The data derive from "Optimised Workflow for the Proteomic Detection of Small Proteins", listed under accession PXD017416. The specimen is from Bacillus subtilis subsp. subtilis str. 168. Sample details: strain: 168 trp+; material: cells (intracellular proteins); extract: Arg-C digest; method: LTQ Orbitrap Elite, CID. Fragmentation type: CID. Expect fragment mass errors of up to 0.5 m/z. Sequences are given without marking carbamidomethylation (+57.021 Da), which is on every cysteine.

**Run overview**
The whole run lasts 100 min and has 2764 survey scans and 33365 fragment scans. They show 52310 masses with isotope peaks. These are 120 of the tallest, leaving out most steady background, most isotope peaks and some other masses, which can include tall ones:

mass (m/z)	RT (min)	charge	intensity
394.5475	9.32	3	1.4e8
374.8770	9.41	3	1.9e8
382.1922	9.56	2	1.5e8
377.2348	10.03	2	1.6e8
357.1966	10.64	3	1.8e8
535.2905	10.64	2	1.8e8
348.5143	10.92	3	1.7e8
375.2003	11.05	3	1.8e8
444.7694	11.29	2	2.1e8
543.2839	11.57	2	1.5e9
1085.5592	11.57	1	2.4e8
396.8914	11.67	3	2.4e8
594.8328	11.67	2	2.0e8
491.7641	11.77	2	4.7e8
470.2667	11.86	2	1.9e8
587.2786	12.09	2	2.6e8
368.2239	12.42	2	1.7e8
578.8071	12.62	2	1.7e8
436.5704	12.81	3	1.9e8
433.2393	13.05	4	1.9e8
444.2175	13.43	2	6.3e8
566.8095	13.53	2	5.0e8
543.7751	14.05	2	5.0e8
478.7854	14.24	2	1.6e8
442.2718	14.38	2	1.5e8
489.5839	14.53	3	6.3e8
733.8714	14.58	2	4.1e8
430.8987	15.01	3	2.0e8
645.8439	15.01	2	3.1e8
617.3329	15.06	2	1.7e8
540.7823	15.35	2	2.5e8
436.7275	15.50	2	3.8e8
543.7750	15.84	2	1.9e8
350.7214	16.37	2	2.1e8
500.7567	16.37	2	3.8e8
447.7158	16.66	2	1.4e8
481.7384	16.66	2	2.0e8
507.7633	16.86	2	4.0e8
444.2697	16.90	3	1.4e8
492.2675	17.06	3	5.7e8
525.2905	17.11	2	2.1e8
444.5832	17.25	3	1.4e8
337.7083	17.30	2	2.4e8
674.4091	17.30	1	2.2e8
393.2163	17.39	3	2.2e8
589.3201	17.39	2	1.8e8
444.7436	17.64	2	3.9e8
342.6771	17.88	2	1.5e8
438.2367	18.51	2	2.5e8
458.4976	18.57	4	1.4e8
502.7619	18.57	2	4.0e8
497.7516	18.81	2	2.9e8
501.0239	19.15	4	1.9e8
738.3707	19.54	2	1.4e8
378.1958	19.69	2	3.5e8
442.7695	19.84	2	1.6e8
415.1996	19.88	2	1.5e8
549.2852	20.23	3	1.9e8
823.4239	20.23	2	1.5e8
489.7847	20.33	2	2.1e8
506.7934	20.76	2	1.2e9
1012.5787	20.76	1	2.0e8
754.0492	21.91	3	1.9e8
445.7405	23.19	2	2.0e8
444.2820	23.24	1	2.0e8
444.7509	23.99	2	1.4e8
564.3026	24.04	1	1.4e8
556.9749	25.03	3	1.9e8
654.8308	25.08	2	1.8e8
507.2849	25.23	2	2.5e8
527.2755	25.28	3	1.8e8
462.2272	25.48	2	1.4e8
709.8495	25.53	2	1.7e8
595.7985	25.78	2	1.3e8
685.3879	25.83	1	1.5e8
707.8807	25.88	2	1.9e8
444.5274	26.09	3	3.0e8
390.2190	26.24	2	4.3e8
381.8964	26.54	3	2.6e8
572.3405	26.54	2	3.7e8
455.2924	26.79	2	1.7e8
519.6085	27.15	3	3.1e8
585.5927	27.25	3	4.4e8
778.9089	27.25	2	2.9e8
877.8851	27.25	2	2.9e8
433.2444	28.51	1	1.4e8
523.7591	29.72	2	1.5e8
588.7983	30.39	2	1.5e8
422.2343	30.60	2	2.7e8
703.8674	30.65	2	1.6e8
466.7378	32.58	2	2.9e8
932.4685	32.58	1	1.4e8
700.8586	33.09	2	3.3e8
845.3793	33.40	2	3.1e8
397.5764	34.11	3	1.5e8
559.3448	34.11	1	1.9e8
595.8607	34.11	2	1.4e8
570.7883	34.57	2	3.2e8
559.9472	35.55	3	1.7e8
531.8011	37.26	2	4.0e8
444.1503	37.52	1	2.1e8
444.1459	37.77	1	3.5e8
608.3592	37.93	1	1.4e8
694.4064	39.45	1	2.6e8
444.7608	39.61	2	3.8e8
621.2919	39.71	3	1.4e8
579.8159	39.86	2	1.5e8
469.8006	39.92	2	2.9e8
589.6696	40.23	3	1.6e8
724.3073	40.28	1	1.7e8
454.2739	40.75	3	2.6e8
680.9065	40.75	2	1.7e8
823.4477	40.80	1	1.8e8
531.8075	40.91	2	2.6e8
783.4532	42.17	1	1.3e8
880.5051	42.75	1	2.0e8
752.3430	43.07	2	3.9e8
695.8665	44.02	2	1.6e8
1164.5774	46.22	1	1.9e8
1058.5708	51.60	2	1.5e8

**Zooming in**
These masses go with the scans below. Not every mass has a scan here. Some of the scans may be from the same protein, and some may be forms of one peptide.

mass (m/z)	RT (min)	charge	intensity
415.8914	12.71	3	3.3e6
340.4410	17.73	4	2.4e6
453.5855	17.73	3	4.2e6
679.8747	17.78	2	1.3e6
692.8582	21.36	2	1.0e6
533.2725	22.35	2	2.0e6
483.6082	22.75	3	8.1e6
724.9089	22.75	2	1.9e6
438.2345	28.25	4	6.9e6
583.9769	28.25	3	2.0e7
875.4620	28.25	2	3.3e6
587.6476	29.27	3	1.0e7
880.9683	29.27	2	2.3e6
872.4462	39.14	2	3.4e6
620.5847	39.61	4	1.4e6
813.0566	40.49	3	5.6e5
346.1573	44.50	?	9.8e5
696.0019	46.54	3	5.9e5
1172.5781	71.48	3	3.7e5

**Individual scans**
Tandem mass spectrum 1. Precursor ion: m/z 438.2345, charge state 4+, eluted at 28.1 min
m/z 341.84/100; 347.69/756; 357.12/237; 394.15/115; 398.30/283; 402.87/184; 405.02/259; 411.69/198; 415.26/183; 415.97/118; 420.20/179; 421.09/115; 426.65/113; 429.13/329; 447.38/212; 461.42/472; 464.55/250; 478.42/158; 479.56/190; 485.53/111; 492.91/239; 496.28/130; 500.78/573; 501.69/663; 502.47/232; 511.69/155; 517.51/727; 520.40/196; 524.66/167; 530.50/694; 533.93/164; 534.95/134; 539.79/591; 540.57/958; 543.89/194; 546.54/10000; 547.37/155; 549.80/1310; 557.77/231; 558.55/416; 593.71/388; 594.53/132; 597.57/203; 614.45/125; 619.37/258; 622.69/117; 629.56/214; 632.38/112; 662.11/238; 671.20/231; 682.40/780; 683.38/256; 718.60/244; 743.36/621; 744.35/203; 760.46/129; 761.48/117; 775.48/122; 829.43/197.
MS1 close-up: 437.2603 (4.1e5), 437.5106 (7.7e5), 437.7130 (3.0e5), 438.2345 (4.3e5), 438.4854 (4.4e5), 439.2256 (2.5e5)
Annotated peaks: b8²⁺ at 461.42, y14-H2O³⁺ at 540.57, y14³⁺ at 546.54, y6 at 682.40, y6 isotope at 683.38
Hits:
- LSNLEKHVFGSKLYD	secure, 99%

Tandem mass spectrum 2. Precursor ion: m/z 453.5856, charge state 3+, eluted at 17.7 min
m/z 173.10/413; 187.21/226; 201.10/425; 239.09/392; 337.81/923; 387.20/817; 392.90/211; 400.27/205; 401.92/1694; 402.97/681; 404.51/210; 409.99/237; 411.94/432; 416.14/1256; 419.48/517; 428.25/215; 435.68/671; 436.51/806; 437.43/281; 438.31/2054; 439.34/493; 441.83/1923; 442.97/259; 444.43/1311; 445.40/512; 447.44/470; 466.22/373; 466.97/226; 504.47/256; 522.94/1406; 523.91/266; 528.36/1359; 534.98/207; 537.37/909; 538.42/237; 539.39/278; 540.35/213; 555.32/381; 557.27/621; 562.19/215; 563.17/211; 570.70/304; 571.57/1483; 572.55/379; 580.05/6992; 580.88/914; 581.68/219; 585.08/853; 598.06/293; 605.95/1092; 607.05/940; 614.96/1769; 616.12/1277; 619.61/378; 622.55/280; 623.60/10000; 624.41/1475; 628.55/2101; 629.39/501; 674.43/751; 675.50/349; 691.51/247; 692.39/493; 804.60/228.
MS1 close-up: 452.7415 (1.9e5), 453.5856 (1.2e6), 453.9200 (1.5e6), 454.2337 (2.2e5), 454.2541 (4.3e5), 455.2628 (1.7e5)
Annotated peaks: b2 at 201.10, y6²⁺ at 337.81, y10³⁺ at 387.20, y7²⁺ at 401.92, y11³⁺ at 416.14, b4 at 428.25, y4 at 438.31, y4 isotope at 439.34, y9²⁺ at 522.94, y5 at 537.37, y5 isotope at 538.42, b5-H2O at 539.39, b5 at 557.27, y10²⁺ at 580.05, y11²⁺ at 623.60, y6 at 674.43, y6 isotope at 675.50
Hits:
- LSNLEKHVFGSK	secure, 99%

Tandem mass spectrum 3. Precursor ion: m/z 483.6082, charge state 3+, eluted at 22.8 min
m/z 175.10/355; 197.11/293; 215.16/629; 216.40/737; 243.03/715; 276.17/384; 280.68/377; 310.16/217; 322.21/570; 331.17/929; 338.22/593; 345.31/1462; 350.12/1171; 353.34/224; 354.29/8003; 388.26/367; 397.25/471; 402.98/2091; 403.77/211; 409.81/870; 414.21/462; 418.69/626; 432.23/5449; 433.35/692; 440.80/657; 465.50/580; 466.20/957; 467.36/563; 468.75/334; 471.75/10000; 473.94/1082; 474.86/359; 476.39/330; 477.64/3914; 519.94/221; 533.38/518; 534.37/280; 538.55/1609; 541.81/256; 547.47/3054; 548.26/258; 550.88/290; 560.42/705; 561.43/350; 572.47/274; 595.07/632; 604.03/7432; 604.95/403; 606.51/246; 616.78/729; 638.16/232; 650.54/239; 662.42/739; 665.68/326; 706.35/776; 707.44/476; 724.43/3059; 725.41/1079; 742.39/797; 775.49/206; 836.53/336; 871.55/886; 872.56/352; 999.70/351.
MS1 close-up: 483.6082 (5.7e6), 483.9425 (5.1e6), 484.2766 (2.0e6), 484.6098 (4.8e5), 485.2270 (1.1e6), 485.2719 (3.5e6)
Annotated peaks: y1 at 175.10, a2 at 215.16, b2 at 243.03, y5²⁺ at 280.68, y3 at 331.17, b3-H2O at 338.22, y6-H2O²⁺ at 345.31, y6²⁺ at 354.29, y10³⁺ at 402.98, y7-H2O²⁺ at 409.81, y4-H2O at 414.21, y7²⁺ at 418.69, y4 at 432.23, y4 isotope at 433.35, y8-H2O²⁺ at 473.94, parent-H2O³⁺ at 477.64, y9-H2O²⁺ at 538.55, y9²⁺ at 547.47, y5 at 560.42, y5 isotope at 561.43, y10²⁺ at 604.03, b6 at 742.39, y7 at 836.53
Hits:
- EILEKEFKTGVR	secure, 99%

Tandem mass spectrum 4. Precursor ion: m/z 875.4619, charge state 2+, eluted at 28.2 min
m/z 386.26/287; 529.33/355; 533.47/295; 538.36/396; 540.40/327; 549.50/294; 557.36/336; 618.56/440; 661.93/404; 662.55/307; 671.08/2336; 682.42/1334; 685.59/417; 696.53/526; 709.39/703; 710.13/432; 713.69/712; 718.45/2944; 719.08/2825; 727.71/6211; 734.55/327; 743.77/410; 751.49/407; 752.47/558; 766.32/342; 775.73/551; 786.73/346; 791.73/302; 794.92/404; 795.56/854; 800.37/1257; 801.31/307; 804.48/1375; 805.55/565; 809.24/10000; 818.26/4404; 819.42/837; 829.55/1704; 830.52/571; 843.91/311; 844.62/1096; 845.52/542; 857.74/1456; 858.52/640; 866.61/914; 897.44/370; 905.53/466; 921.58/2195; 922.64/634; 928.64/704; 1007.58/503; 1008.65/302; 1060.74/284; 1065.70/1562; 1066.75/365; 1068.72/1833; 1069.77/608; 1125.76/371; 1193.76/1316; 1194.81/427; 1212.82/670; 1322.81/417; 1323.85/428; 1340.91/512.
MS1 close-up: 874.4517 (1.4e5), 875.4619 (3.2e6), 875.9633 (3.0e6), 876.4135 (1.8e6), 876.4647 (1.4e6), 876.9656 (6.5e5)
Against scan 2, this peptide measures about 391.17 Da heavier. The peaks in common include scan 2's b5. Shifted by that mass, divided by the ion's charge: that scan's y4 to 829.55 (y7 here), y5 to 928.64 (y8 here), y6 to 1065.70 (y9 here), y6²⁺ to 533.47 (y9²⁺ here).
Annotated peaks: a5 at 529.33, y9²⁺ at 533.47, y4 at 538.36, b5-NH3 at 540.40, b5 at 557.36, b12²⁺ at 671.08, y6 at 682.42, b6 at 685.59, y12²⁺ or b13-H2O²⁺ at 718.45, b13²⁺ at 727.71, b7-H2O at 804.48, b14²⁺ at 809.24, y7 at 829.55, y7 isotope at 830.52, parent-H2O²⁺ at 866.61, b8 at 921.58, b8 isotope at 922.64, y8 at 928.64, y9 at 1065.70, y9 isotope at 1066.75, b9 at 1068.72, b9 isotope at 1069.77, b10 at 1125.76, y10 at 1193.76, b11 at 1212.82, b12-NH3 at 1323.85, b12 at 1340.91
Hits:
- LSNLEKHVFGSKLYD	secure, 99%

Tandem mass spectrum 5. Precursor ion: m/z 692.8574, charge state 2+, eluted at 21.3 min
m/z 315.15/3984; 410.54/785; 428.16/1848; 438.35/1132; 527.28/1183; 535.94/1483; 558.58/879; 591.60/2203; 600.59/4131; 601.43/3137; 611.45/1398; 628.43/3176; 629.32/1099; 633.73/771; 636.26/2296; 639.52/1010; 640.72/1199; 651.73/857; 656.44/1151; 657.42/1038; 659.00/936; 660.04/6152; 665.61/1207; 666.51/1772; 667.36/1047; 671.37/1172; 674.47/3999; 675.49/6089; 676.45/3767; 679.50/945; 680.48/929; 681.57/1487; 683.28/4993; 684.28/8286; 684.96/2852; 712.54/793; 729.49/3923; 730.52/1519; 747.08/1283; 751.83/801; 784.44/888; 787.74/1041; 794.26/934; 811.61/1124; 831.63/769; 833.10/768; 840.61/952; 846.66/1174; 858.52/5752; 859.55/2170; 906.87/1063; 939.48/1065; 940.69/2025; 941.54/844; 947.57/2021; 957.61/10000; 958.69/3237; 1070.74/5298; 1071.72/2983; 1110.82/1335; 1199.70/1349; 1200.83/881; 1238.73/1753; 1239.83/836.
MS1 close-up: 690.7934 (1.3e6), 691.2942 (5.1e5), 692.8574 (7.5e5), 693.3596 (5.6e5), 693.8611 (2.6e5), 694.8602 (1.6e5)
Annotated peaks: b3 at 315.15, b4 at 428.16, y3 at 438.35, b5 at 527.28, y8²⁺ at 535.94, y9²⁺ at 600.59, y4 at 601.43, b6 at 656.44, parent-H2O²⁺ at 684.28, y5-NH3 at 712.54, y5 at 729.49, y5 isotope at 730.52, b7 at 784.44, y6 at 858.52, y6 isotope at 859.55, b8 at 947.57, y7 at 957.61, y7 isotope at 958.69, y8 at 1070.74, y8 isotope at 1071.72, y9 at 1199.70, y9 isotope at 1200.83, b10 at 1238.73, b10 isotope at 1239.83
Hits:
- NAEIVEKYYQK	secure, 99%

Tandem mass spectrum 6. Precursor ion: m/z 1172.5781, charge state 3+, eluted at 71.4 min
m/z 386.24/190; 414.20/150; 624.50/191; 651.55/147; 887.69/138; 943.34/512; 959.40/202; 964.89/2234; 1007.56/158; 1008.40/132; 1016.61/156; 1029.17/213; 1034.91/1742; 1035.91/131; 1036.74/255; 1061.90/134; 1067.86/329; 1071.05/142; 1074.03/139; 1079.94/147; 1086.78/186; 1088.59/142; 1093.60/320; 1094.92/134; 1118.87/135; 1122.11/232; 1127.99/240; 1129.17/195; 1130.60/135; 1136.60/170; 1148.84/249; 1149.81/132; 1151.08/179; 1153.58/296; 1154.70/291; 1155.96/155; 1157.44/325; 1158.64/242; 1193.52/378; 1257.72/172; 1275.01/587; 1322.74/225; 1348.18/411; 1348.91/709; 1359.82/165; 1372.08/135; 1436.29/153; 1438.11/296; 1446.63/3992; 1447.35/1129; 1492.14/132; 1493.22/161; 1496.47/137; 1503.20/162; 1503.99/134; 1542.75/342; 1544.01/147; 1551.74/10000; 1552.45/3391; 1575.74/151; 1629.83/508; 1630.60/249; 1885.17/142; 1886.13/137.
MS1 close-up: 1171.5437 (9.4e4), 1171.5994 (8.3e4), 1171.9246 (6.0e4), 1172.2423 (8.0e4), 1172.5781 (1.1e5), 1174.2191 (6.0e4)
Annotated peaks: y16²⁺ at 943.34, y25³⁺ at 964.89, y27³⁺ at 1034.91, y19²⁺ at 1093.60, y21²⁺ at 1193.52, y22²⁺ at 1275.01, y23²⁺ at 1348.91, y25²⁺ at 1446.63, y27-H2O²⁺ at 1542.75, y27²⁺ at 1551.74, y29²⁺ at 1629.83
Hits:
- AWGVPIPVFYAEN[Deamidated]GEPVITDETIEHVSELFR	favoured, 70%
- something unlisted	outside chance, 30%

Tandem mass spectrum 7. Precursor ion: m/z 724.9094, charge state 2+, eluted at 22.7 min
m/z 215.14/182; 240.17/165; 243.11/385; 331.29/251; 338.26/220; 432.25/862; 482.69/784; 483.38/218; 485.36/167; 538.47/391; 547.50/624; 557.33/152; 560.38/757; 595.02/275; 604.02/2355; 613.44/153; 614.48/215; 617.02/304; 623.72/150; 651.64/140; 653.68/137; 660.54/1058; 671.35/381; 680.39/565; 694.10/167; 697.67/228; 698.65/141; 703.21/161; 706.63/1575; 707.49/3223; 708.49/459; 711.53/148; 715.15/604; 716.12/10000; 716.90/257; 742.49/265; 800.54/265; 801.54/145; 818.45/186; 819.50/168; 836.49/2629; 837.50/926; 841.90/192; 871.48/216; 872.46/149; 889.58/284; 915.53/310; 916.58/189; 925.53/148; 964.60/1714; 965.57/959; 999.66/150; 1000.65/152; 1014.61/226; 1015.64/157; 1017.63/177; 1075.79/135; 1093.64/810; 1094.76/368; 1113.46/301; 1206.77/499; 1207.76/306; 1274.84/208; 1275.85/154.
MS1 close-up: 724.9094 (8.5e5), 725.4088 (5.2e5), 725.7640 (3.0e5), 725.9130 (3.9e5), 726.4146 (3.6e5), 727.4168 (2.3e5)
Same neutral mass as scan 3, at another charge and at about the same time. Recurring here: that scan's b2, b6, y3, y4, y5, y7, y9²⁺ and y10²⁺.
Annotated peaks: b2 at 243.11, y3 at 331.29, b3-H2O at 338.26, y4 at 432.25, y9-H2O²⁺ at 538.47, y9²⁺ at 547.50, y5 at 560.38, y10-H2O²⁺ at 595.02, y10²⁺ at 604.02, y11²⁺ at 660.54, y6 at 707.49, y6 isotope at 708.49, parent-H2O²⁺ at 716.12, b6 at 742.49, y7 at 836.49, y7 isotope at 837.50, b7-H2O at 871.48, b7 at 889.58, y8 at 964.60, y8 isotope at 965.57, b8 at 1017.63, y9 at 1093.64, y9 isotope at 1094.76, y10 at 1206.77, y10 isotope at 1207.76, b11 at 1274.84, b11 isotope at 1275.85
Hits:
- EILEKEFKTGVR	secure, 99%

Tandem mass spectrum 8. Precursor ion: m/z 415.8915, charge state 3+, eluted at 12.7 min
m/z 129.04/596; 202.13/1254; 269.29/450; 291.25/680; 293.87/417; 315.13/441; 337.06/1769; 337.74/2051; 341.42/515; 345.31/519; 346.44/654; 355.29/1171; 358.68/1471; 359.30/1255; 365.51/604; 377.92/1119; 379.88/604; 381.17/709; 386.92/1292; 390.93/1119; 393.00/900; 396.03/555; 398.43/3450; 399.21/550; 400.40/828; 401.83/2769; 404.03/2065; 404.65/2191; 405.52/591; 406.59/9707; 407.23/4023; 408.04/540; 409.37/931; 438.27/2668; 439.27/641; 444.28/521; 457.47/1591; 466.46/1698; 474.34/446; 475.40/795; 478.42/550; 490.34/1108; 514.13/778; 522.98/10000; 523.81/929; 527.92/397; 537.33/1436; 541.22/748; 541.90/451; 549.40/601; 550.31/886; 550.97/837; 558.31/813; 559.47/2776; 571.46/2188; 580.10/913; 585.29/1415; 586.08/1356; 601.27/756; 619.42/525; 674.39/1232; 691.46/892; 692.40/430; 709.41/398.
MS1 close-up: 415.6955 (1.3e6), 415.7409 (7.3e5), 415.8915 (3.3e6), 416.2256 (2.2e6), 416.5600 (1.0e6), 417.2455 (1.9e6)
Compared with scan 2, the neutral mass is about 113.08 Da lighter. The peaks in common include scan 2's y4, y5, y6, y6²⁺, y7²⁺, y9²⁺ and y10²⁺. Moved by the same mass: scan 2's b4 to 315.13 (b3 here), b5 to 444.28 (b4 here).
Annotated peaks: b2 at 202.13, y5²⁺ at 269.29, y3 at 291.25, b3 at 315.13, y6²⁺ at 337.74, b6²⁺ at 355.29, y7²⁺ at 401.83, b7²⁺ at 404.65, y4 at 438.27, y4 isotope at 439.27, b4 at 444.28, y8²⁺ at 466.46, b8²⁺ at 478.42, y9²⁺ at 522.98, y5 at 537.33, b10²⁺ at 550.31, y10²⁺ at 580.10, y6 at 674.39, b6 at 709.41
Hits:
- SNLEKHVFGSK	secure, 99%

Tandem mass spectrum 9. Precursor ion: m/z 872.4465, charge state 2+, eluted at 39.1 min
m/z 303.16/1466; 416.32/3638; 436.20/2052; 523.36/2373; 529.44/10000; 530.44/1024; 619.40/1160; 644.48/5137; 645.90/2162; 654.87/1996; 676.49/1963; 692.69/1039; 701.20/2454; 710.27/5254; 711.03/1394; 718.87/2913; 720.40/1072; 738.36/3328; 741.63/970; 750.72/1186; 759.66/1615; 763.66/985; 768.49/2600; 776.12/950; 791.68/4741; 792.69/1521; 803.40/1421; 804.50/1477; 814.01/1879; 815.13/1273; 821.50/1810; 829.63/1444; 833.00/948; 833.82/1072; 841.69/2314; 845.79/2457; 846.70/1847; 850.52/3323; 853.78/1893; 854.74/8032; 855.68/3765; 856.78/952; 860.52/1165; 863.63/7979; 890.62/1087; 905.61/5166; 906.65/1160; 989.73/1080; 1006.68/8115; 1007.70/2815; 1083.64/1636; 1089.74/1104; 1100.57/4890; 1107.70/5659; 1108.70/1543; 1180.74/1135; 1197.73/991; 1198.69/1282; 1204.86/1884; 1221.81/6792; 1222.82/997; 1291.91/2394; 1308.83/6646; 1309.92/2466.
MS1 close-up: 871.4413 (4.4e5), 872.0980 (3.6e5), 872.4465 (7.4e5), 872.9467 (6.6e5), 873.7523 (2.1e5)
Annotated peaks: y2 at 303.16, y3 at 416.32, b4 at 436.20, b5 at 523.36, y4 at 529.44, y4 isotope at 530.44, b6-H2O at 619.40, y5 at 644.48, b7-H2O at 720.40, b7 at 738.36, y13²⁺ at 768.49, y6 at 791.68, y6 isotope at 792.69, b8-H2O at 821.50, parent-H2O²⁺ at 863.63, y7 at 905.61, y7 isotope at 906.65, y8 at 1006.68, y8 isotope at 1007.70, b10-NH3 at 1083.64, b10 at 1100.57, y9 at 1107.70, y9 isotope at 1108.70, y10 at 1221.81, y10 isotope at 1222.82, y11 at 1308.83, y11 isotope at 1309.92
Hits:
- [Gln->pyro-Glu]-QPVQSNTTNFDILKR	secure, 99%

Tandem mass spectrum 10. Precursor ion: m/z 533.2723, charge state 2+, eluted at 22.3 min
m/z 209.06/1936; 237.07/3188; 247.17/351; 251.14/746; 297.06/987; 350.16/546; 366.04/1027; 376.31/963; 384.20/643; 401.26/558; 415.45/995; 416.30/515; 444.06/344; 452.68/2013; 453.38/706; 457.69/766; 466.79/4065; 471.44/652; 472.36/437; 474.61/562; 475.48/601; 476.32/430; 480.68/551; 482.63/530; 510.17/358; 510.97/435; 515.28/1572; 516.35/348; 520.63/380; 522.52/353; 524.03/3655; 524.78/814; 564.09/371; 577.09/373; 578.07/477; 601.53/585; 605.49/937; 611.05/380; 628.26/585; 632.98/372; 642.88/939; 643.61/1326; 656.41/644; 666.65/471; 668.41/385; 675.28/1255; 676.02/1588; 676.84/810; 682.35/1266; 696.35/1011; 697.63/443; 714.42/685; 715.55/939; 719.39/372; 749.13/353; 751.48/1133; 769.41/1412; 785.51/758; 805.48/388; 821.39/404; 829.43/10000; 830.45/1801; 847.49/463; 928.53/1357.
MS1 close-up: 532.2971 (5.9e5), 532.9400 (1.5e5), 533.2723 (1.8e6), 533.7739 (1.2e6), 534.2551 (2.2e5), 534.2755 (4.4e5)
Against scan 4, this peptide measures about 684.38 Da lighter. Shared peaks include scan 4's y6, y7 and y8. Shifted by that mass, divided by the ion's charge: scan 4's b8 to 237.07 (b2 here), b9 to 384.20 (b3 here), b12 to 656.41 (b6 here), b14²⁺ to 466.79 (b8²⁺ here).
Annotated peaks: a2 at 209.06, b2 at 237.07, y2 at 297.06, b3-H2O at 366.04, b3 at 384.20, y7²⁺ at 415.45, b8²⁺ at 466.79, b5-H2O at 510.17, parent-H2O²⁺ at 524.03, b6 at 656.41, y6 at 682.35, b7-H2O at 751.48, b7 at 769.41, y7 at 829.43, y7 isotope at 830.45, y8 at 928.53
Hits:
- HVFGSKLYD	secure, 99%

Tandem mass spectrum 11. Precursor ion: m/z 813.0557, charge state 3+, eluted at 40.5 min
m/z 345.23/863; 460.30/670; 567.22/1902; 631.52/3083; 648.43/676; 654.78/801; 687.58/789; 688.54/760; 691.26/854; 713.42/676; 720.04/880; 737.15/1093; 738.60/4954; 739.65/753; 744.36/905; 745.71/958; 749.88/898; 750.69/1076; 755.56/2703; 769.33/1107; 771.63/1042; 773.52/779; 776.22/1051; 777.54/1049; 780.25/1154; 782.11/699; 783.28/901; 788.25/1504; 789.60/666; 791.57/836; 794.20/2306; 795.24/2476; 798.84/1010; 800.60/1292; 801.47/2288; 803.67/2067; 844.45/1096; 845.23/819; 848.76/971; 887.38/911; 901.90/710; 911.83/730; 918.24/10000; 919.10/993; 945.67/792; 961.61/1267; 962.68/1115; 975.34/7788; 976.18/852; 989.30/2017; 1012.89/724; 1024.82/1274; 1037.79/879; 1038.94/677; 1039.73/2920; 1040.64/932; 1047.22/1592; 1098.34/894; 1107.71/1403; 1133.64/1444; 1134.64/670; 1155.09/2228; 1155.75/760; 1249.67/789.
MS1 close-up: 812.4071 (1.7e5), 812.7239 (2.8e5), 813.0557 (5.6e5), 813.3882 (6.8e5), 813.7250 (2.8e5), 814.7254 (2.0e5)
Annotated peaks: y10²⁺ at 631.52, y12²⁺ at 738.60, y6 at 744.36, y18³⁺ at 755.56, y15²⁺ at 918.24, y16²⁺ at 975.34, y17²⁺ at 1039.73, y9 at 1133.64, y9 isotope at 1134.64
Hits:
- GDWENPYVTLKPEYEAQQIR selected as M+1	uncertain, 55%
- GDWEN[Deamidated]PYVTLKPEYEAQQIR	outside chance, 25%
- something unlisted	outside chance, 20%

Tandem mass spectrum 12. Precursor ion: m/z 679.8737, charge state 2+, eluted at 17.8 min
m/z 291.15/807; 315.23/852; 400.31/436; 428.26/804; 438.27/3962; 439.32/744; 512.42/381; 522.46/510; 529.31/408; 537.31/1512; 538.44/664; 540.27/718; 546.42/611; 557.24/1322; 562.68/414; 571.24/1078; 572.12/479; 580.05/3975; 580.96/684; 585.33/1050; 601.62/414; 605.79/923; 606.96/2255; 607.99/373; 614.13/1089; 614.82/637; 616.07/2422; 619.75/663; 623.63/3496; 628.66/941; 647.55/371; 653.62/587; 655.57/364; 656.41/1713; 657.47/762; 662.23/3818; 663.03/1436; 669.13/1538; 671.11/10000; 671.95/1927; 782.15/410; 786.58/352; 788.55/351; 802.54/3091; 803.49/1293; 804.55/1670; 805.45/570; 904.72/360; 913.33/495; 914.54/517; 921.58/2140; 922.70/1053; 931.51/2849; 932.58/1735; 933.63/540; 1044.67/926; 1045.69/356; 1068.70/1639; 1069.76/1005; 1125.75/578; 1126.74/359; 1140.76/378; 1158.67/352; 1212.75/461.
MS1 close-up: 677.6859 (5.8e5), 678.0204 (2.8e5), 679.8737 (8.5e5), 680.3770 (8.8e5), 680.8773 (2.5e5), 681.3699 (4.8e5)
The same neutral mass as scan 2, in a different charge state and at about the same time. The peaks in common include scan 2's b4, b5, y4, y5, y10²⁺ and y11²⁺.
Annotated peaks: y3 at 291.15, b3 at 315.23, a4 at 400.31, b4 at 428.26, y4 at 438.27, y4 isotope at 439.32, a5 at 529.31, y5 at 537.31, y5 isotope at 538.44, b5-NH3 at 540.27, b5 at 557.24, y10²⁺ at 580.05, b11²⁺ at 606.96, y11²⁺ at 623.63, y6-H2O at 656.41, parent-H2O²⁺ at 671.11, y7 at 802.54, y7 isotope at 803.49, b7-H2O at 804.55, y8-NH3 at 914.54, b8 at 921.58, b8 isotope at 922.70, y8 at 931.51, y8 isotope at 932.58, y9 at 1044.67, y9 isotope at 1045.69, b9 at 1068.70, b9 isotope at 1069.76, b10 at 1125.75, b10 isotope at 1126.74, y10-H2O at 1140.76, y10 at 1158.67, b11 at 1212.75
Hits:
- LSNLEKHVFGSK	secure, 99%

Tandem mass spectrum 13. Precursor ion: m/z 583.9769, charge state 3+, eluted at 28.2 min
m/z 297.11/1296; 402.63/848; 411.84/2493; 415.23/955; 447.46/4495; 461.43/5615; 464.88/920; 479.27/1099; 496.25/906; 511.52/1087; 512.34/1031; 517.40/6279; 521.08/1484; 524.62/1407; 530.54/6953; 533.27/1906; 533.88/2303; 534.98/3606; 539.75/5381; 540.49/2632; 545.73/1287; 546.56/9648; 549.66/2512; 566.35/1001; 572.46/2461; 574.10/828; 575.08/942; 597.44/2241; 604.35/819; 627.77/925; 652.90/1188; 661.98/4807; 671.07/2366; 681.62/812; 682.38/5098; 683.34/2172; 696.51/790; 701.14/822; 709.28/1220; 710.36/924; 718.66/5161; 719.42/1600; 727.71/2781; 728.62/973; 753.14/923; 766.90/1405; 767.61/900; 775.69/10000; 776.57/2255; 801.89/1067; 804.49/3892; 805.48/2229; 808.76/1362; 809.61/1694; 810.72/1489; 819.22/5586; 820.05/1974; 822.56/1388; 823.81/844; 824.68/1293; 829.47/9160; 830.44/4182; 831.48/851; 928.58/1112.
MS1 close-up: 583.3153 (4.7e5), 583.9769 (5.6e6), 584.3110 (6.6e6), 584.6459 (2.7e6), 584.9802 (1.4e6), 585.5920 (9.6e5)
Same neutral mass as scan 1, at another charge and at about the same time. Shared peaks include that scan's b8²⁺, y6 and y14³⁺.
Annotated peaks: y2 at 297.11, b7²⁺ at 411.84, y7²⁺ at 415.23, b8²⁺ at 461.43, y8²⁺ at 464.88, y13³⁺ at 517.40, y9²⁺ at 533.27, b9²⁺ at 534.98, b14³⁺ at 539.75, y14³⁺ at 546.56, y10²⁺ at 597.44, y11²⁺ at 661.98, b12²⁺ at 671.07, y6 at 682.38, y6 isotope at 683.34, y12²⁺ at 718.66, b13²⁺ at 727.71, y13²⁺ at 775.69, y14²⁺ at 819.22, b7 at 822.56, y7 at 829.47, y7 isotope at 830.44, y8 at 928.58
Hits:
- LSNLEKHVFGSKLYD	secure, 99%

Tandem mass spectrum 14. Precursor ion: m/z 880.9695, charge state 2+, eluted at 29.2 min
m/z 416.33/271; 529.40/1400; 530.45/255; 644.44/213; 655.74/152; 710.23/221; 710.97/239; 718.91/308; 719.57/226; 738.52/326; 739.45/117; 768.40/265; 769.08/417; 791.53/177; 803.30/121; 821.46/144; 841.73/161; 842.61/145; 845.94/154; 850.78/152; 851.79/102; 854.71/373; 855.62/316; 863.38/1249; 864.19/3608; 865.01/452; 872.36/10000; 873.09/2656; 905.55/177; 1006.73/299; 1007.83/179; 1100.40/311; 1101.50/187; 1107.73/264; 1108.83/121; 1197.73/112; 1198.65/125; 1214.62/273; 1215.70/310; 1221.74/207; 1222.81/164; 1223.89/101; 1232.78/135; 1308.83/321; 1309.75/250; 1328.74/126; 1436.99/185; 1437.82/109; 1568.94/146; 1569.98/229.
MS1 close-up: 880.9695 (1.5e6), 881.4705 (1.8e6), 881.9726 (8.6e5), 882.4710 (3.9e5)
Against scan 9, the neutral mass is about 17.05 Da heavier. Shared peaks include scan 9's y4, y5, y6, y8, y9, y10, y11 and y13²⁺.
Annotated peaks: y3 at 416.33, y4 at 529.40, y4 isotope at 530.45, y5 at 644.44, y12²⁺ at 718.91, b7-NH3 at 738.52, b7-NH3 isotope at 739.45, y13²⁺ at 768.40, y6 at 791.53, parent-H2O²⁺ at 872.36, y8 at 1006.73, y8 isotope at 1007.83, y9 at 1107.73, y9 isotope at 1108.83, b11-H2O at 1214.62, b11-NH3 at 1215.70, y10 at 1221.74, y10 isotope at 1222.81, y11 at 1308.83, y11 isotope at 1309.75, b14-NH3 at 1569.98
Hits:
- QPVQSNTTNFDILKR	secure, 99%

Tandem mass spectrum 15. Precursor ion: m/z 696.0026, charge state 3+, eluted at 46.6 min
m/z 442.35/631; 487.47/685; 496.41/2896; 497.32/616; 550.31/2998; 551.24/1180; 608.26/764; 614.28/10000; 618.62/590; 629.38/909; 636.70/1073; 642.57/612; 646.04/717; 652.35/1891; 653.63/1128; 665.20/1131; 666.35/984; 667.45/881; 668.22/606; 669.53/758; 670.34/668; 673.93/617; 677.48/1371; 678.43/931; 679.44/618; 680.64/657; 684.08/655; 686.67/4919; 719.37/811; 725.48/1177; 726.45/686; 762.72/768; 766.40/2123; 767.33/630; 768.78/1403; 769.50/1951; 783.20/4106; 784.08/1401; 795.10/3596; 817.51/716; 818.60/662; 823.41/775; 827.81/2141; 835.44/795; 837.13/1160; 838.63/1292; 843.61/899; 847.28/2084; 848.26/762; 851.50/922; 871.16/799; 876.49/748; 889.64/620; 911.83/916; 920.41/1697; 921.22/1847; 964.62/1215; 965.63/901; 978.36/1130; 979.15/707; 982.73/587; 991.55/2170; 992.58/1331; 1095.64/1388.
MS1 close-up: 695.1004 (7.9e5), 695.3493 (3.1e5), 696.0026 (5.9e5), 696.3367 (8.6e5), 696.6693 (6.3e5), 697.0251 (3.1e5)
Annotated peaks: y8²⁺ at 496.41, y4 at 550.31, y4 isotope at 551.24, y15³⁺ at 614.28, y5 at 665.20, y12²⁺ at 725.48, y6 at 766.40, y6 isotope at 767.33, b13²⁺ at 768.78, y13²⁺ at 783.20, a7 at 823.41, y14²⁺ at 847.28, b7 at 851.50, y7-H2O at 876.49, y15²⁺ at 920.41, b8 at 964.62, b8 isotope at 965.63, y16²⁺ at 978.36, y8 at 991.55, y8 isotope at 992.58, b9 at 1095.64
Hits:
- MDFKDTLLMPKTDFPMR	secure, 99%

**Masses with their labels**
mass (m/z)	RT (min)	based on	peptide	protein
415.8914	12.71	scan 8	SNLEKHVFGSK	gpsB
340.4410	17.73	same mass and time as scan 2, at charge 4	LSNLEKHVFGSK	gpsB
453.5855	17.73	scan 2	LSNLEKHVFGSK	gpsB
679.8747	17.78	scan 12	LSNLEKHVFGSK	gpsB
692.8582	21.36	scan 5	NAEIVEKYYQK	ileS
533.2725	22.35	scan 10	HVFGSKLYD	gpsB
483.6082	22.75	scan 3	EILEKEFKTGVR	gpsB
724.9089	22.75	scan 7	EILEKEFKTGVR	gpsB
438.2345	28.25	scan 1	LSNLEKHVFGSKLYD	gpsB
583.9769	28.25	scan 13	LSNLEKHVFGSKLYD	gpsB
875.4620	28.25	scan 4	LSNLEKHVFGSKLYD	gpsB
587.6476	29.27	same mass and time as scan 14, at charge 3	QPVQSNTTNFDILKR	gpsB
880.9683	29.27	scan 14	QPVQSNTTNFDILKR	gpsB
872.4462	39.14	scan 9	[Gln->pyro-Glu]-QPVQSNTTNFDILKR	gpsB
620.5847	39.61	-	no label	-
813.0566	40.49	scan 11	GDWENPYVTLKPEYEAQQIR selected as M+1 (uncertain)	ileS, if the peptide is right
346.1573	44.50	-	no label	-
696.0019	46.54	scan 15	MDFKDTLLMPKTDFPMR	ileS
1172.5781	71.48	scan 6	AWGVPIPVFYAEN[Deamidated]GEPVITDETIEHVSELFR (uncertain)	ileS, if the peptide is right

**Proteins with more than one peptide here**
- Scans 1, 2, 3, 4, 7, 8, 9, 10, 12, 13 and 14: 6 peptides of Cell cycle protein GpsB (gpsB, P0CI74). These scans cover residues 12-23 and 69-98 of its 98 residues.
- Scans 5 and 15: 2 peptides of Isoleucine--tRNA ligase (ileS, Q45477). These scans cover residues 1-17 and 911-921 of its 921 residues. Scans 6 and 11 may belong here too.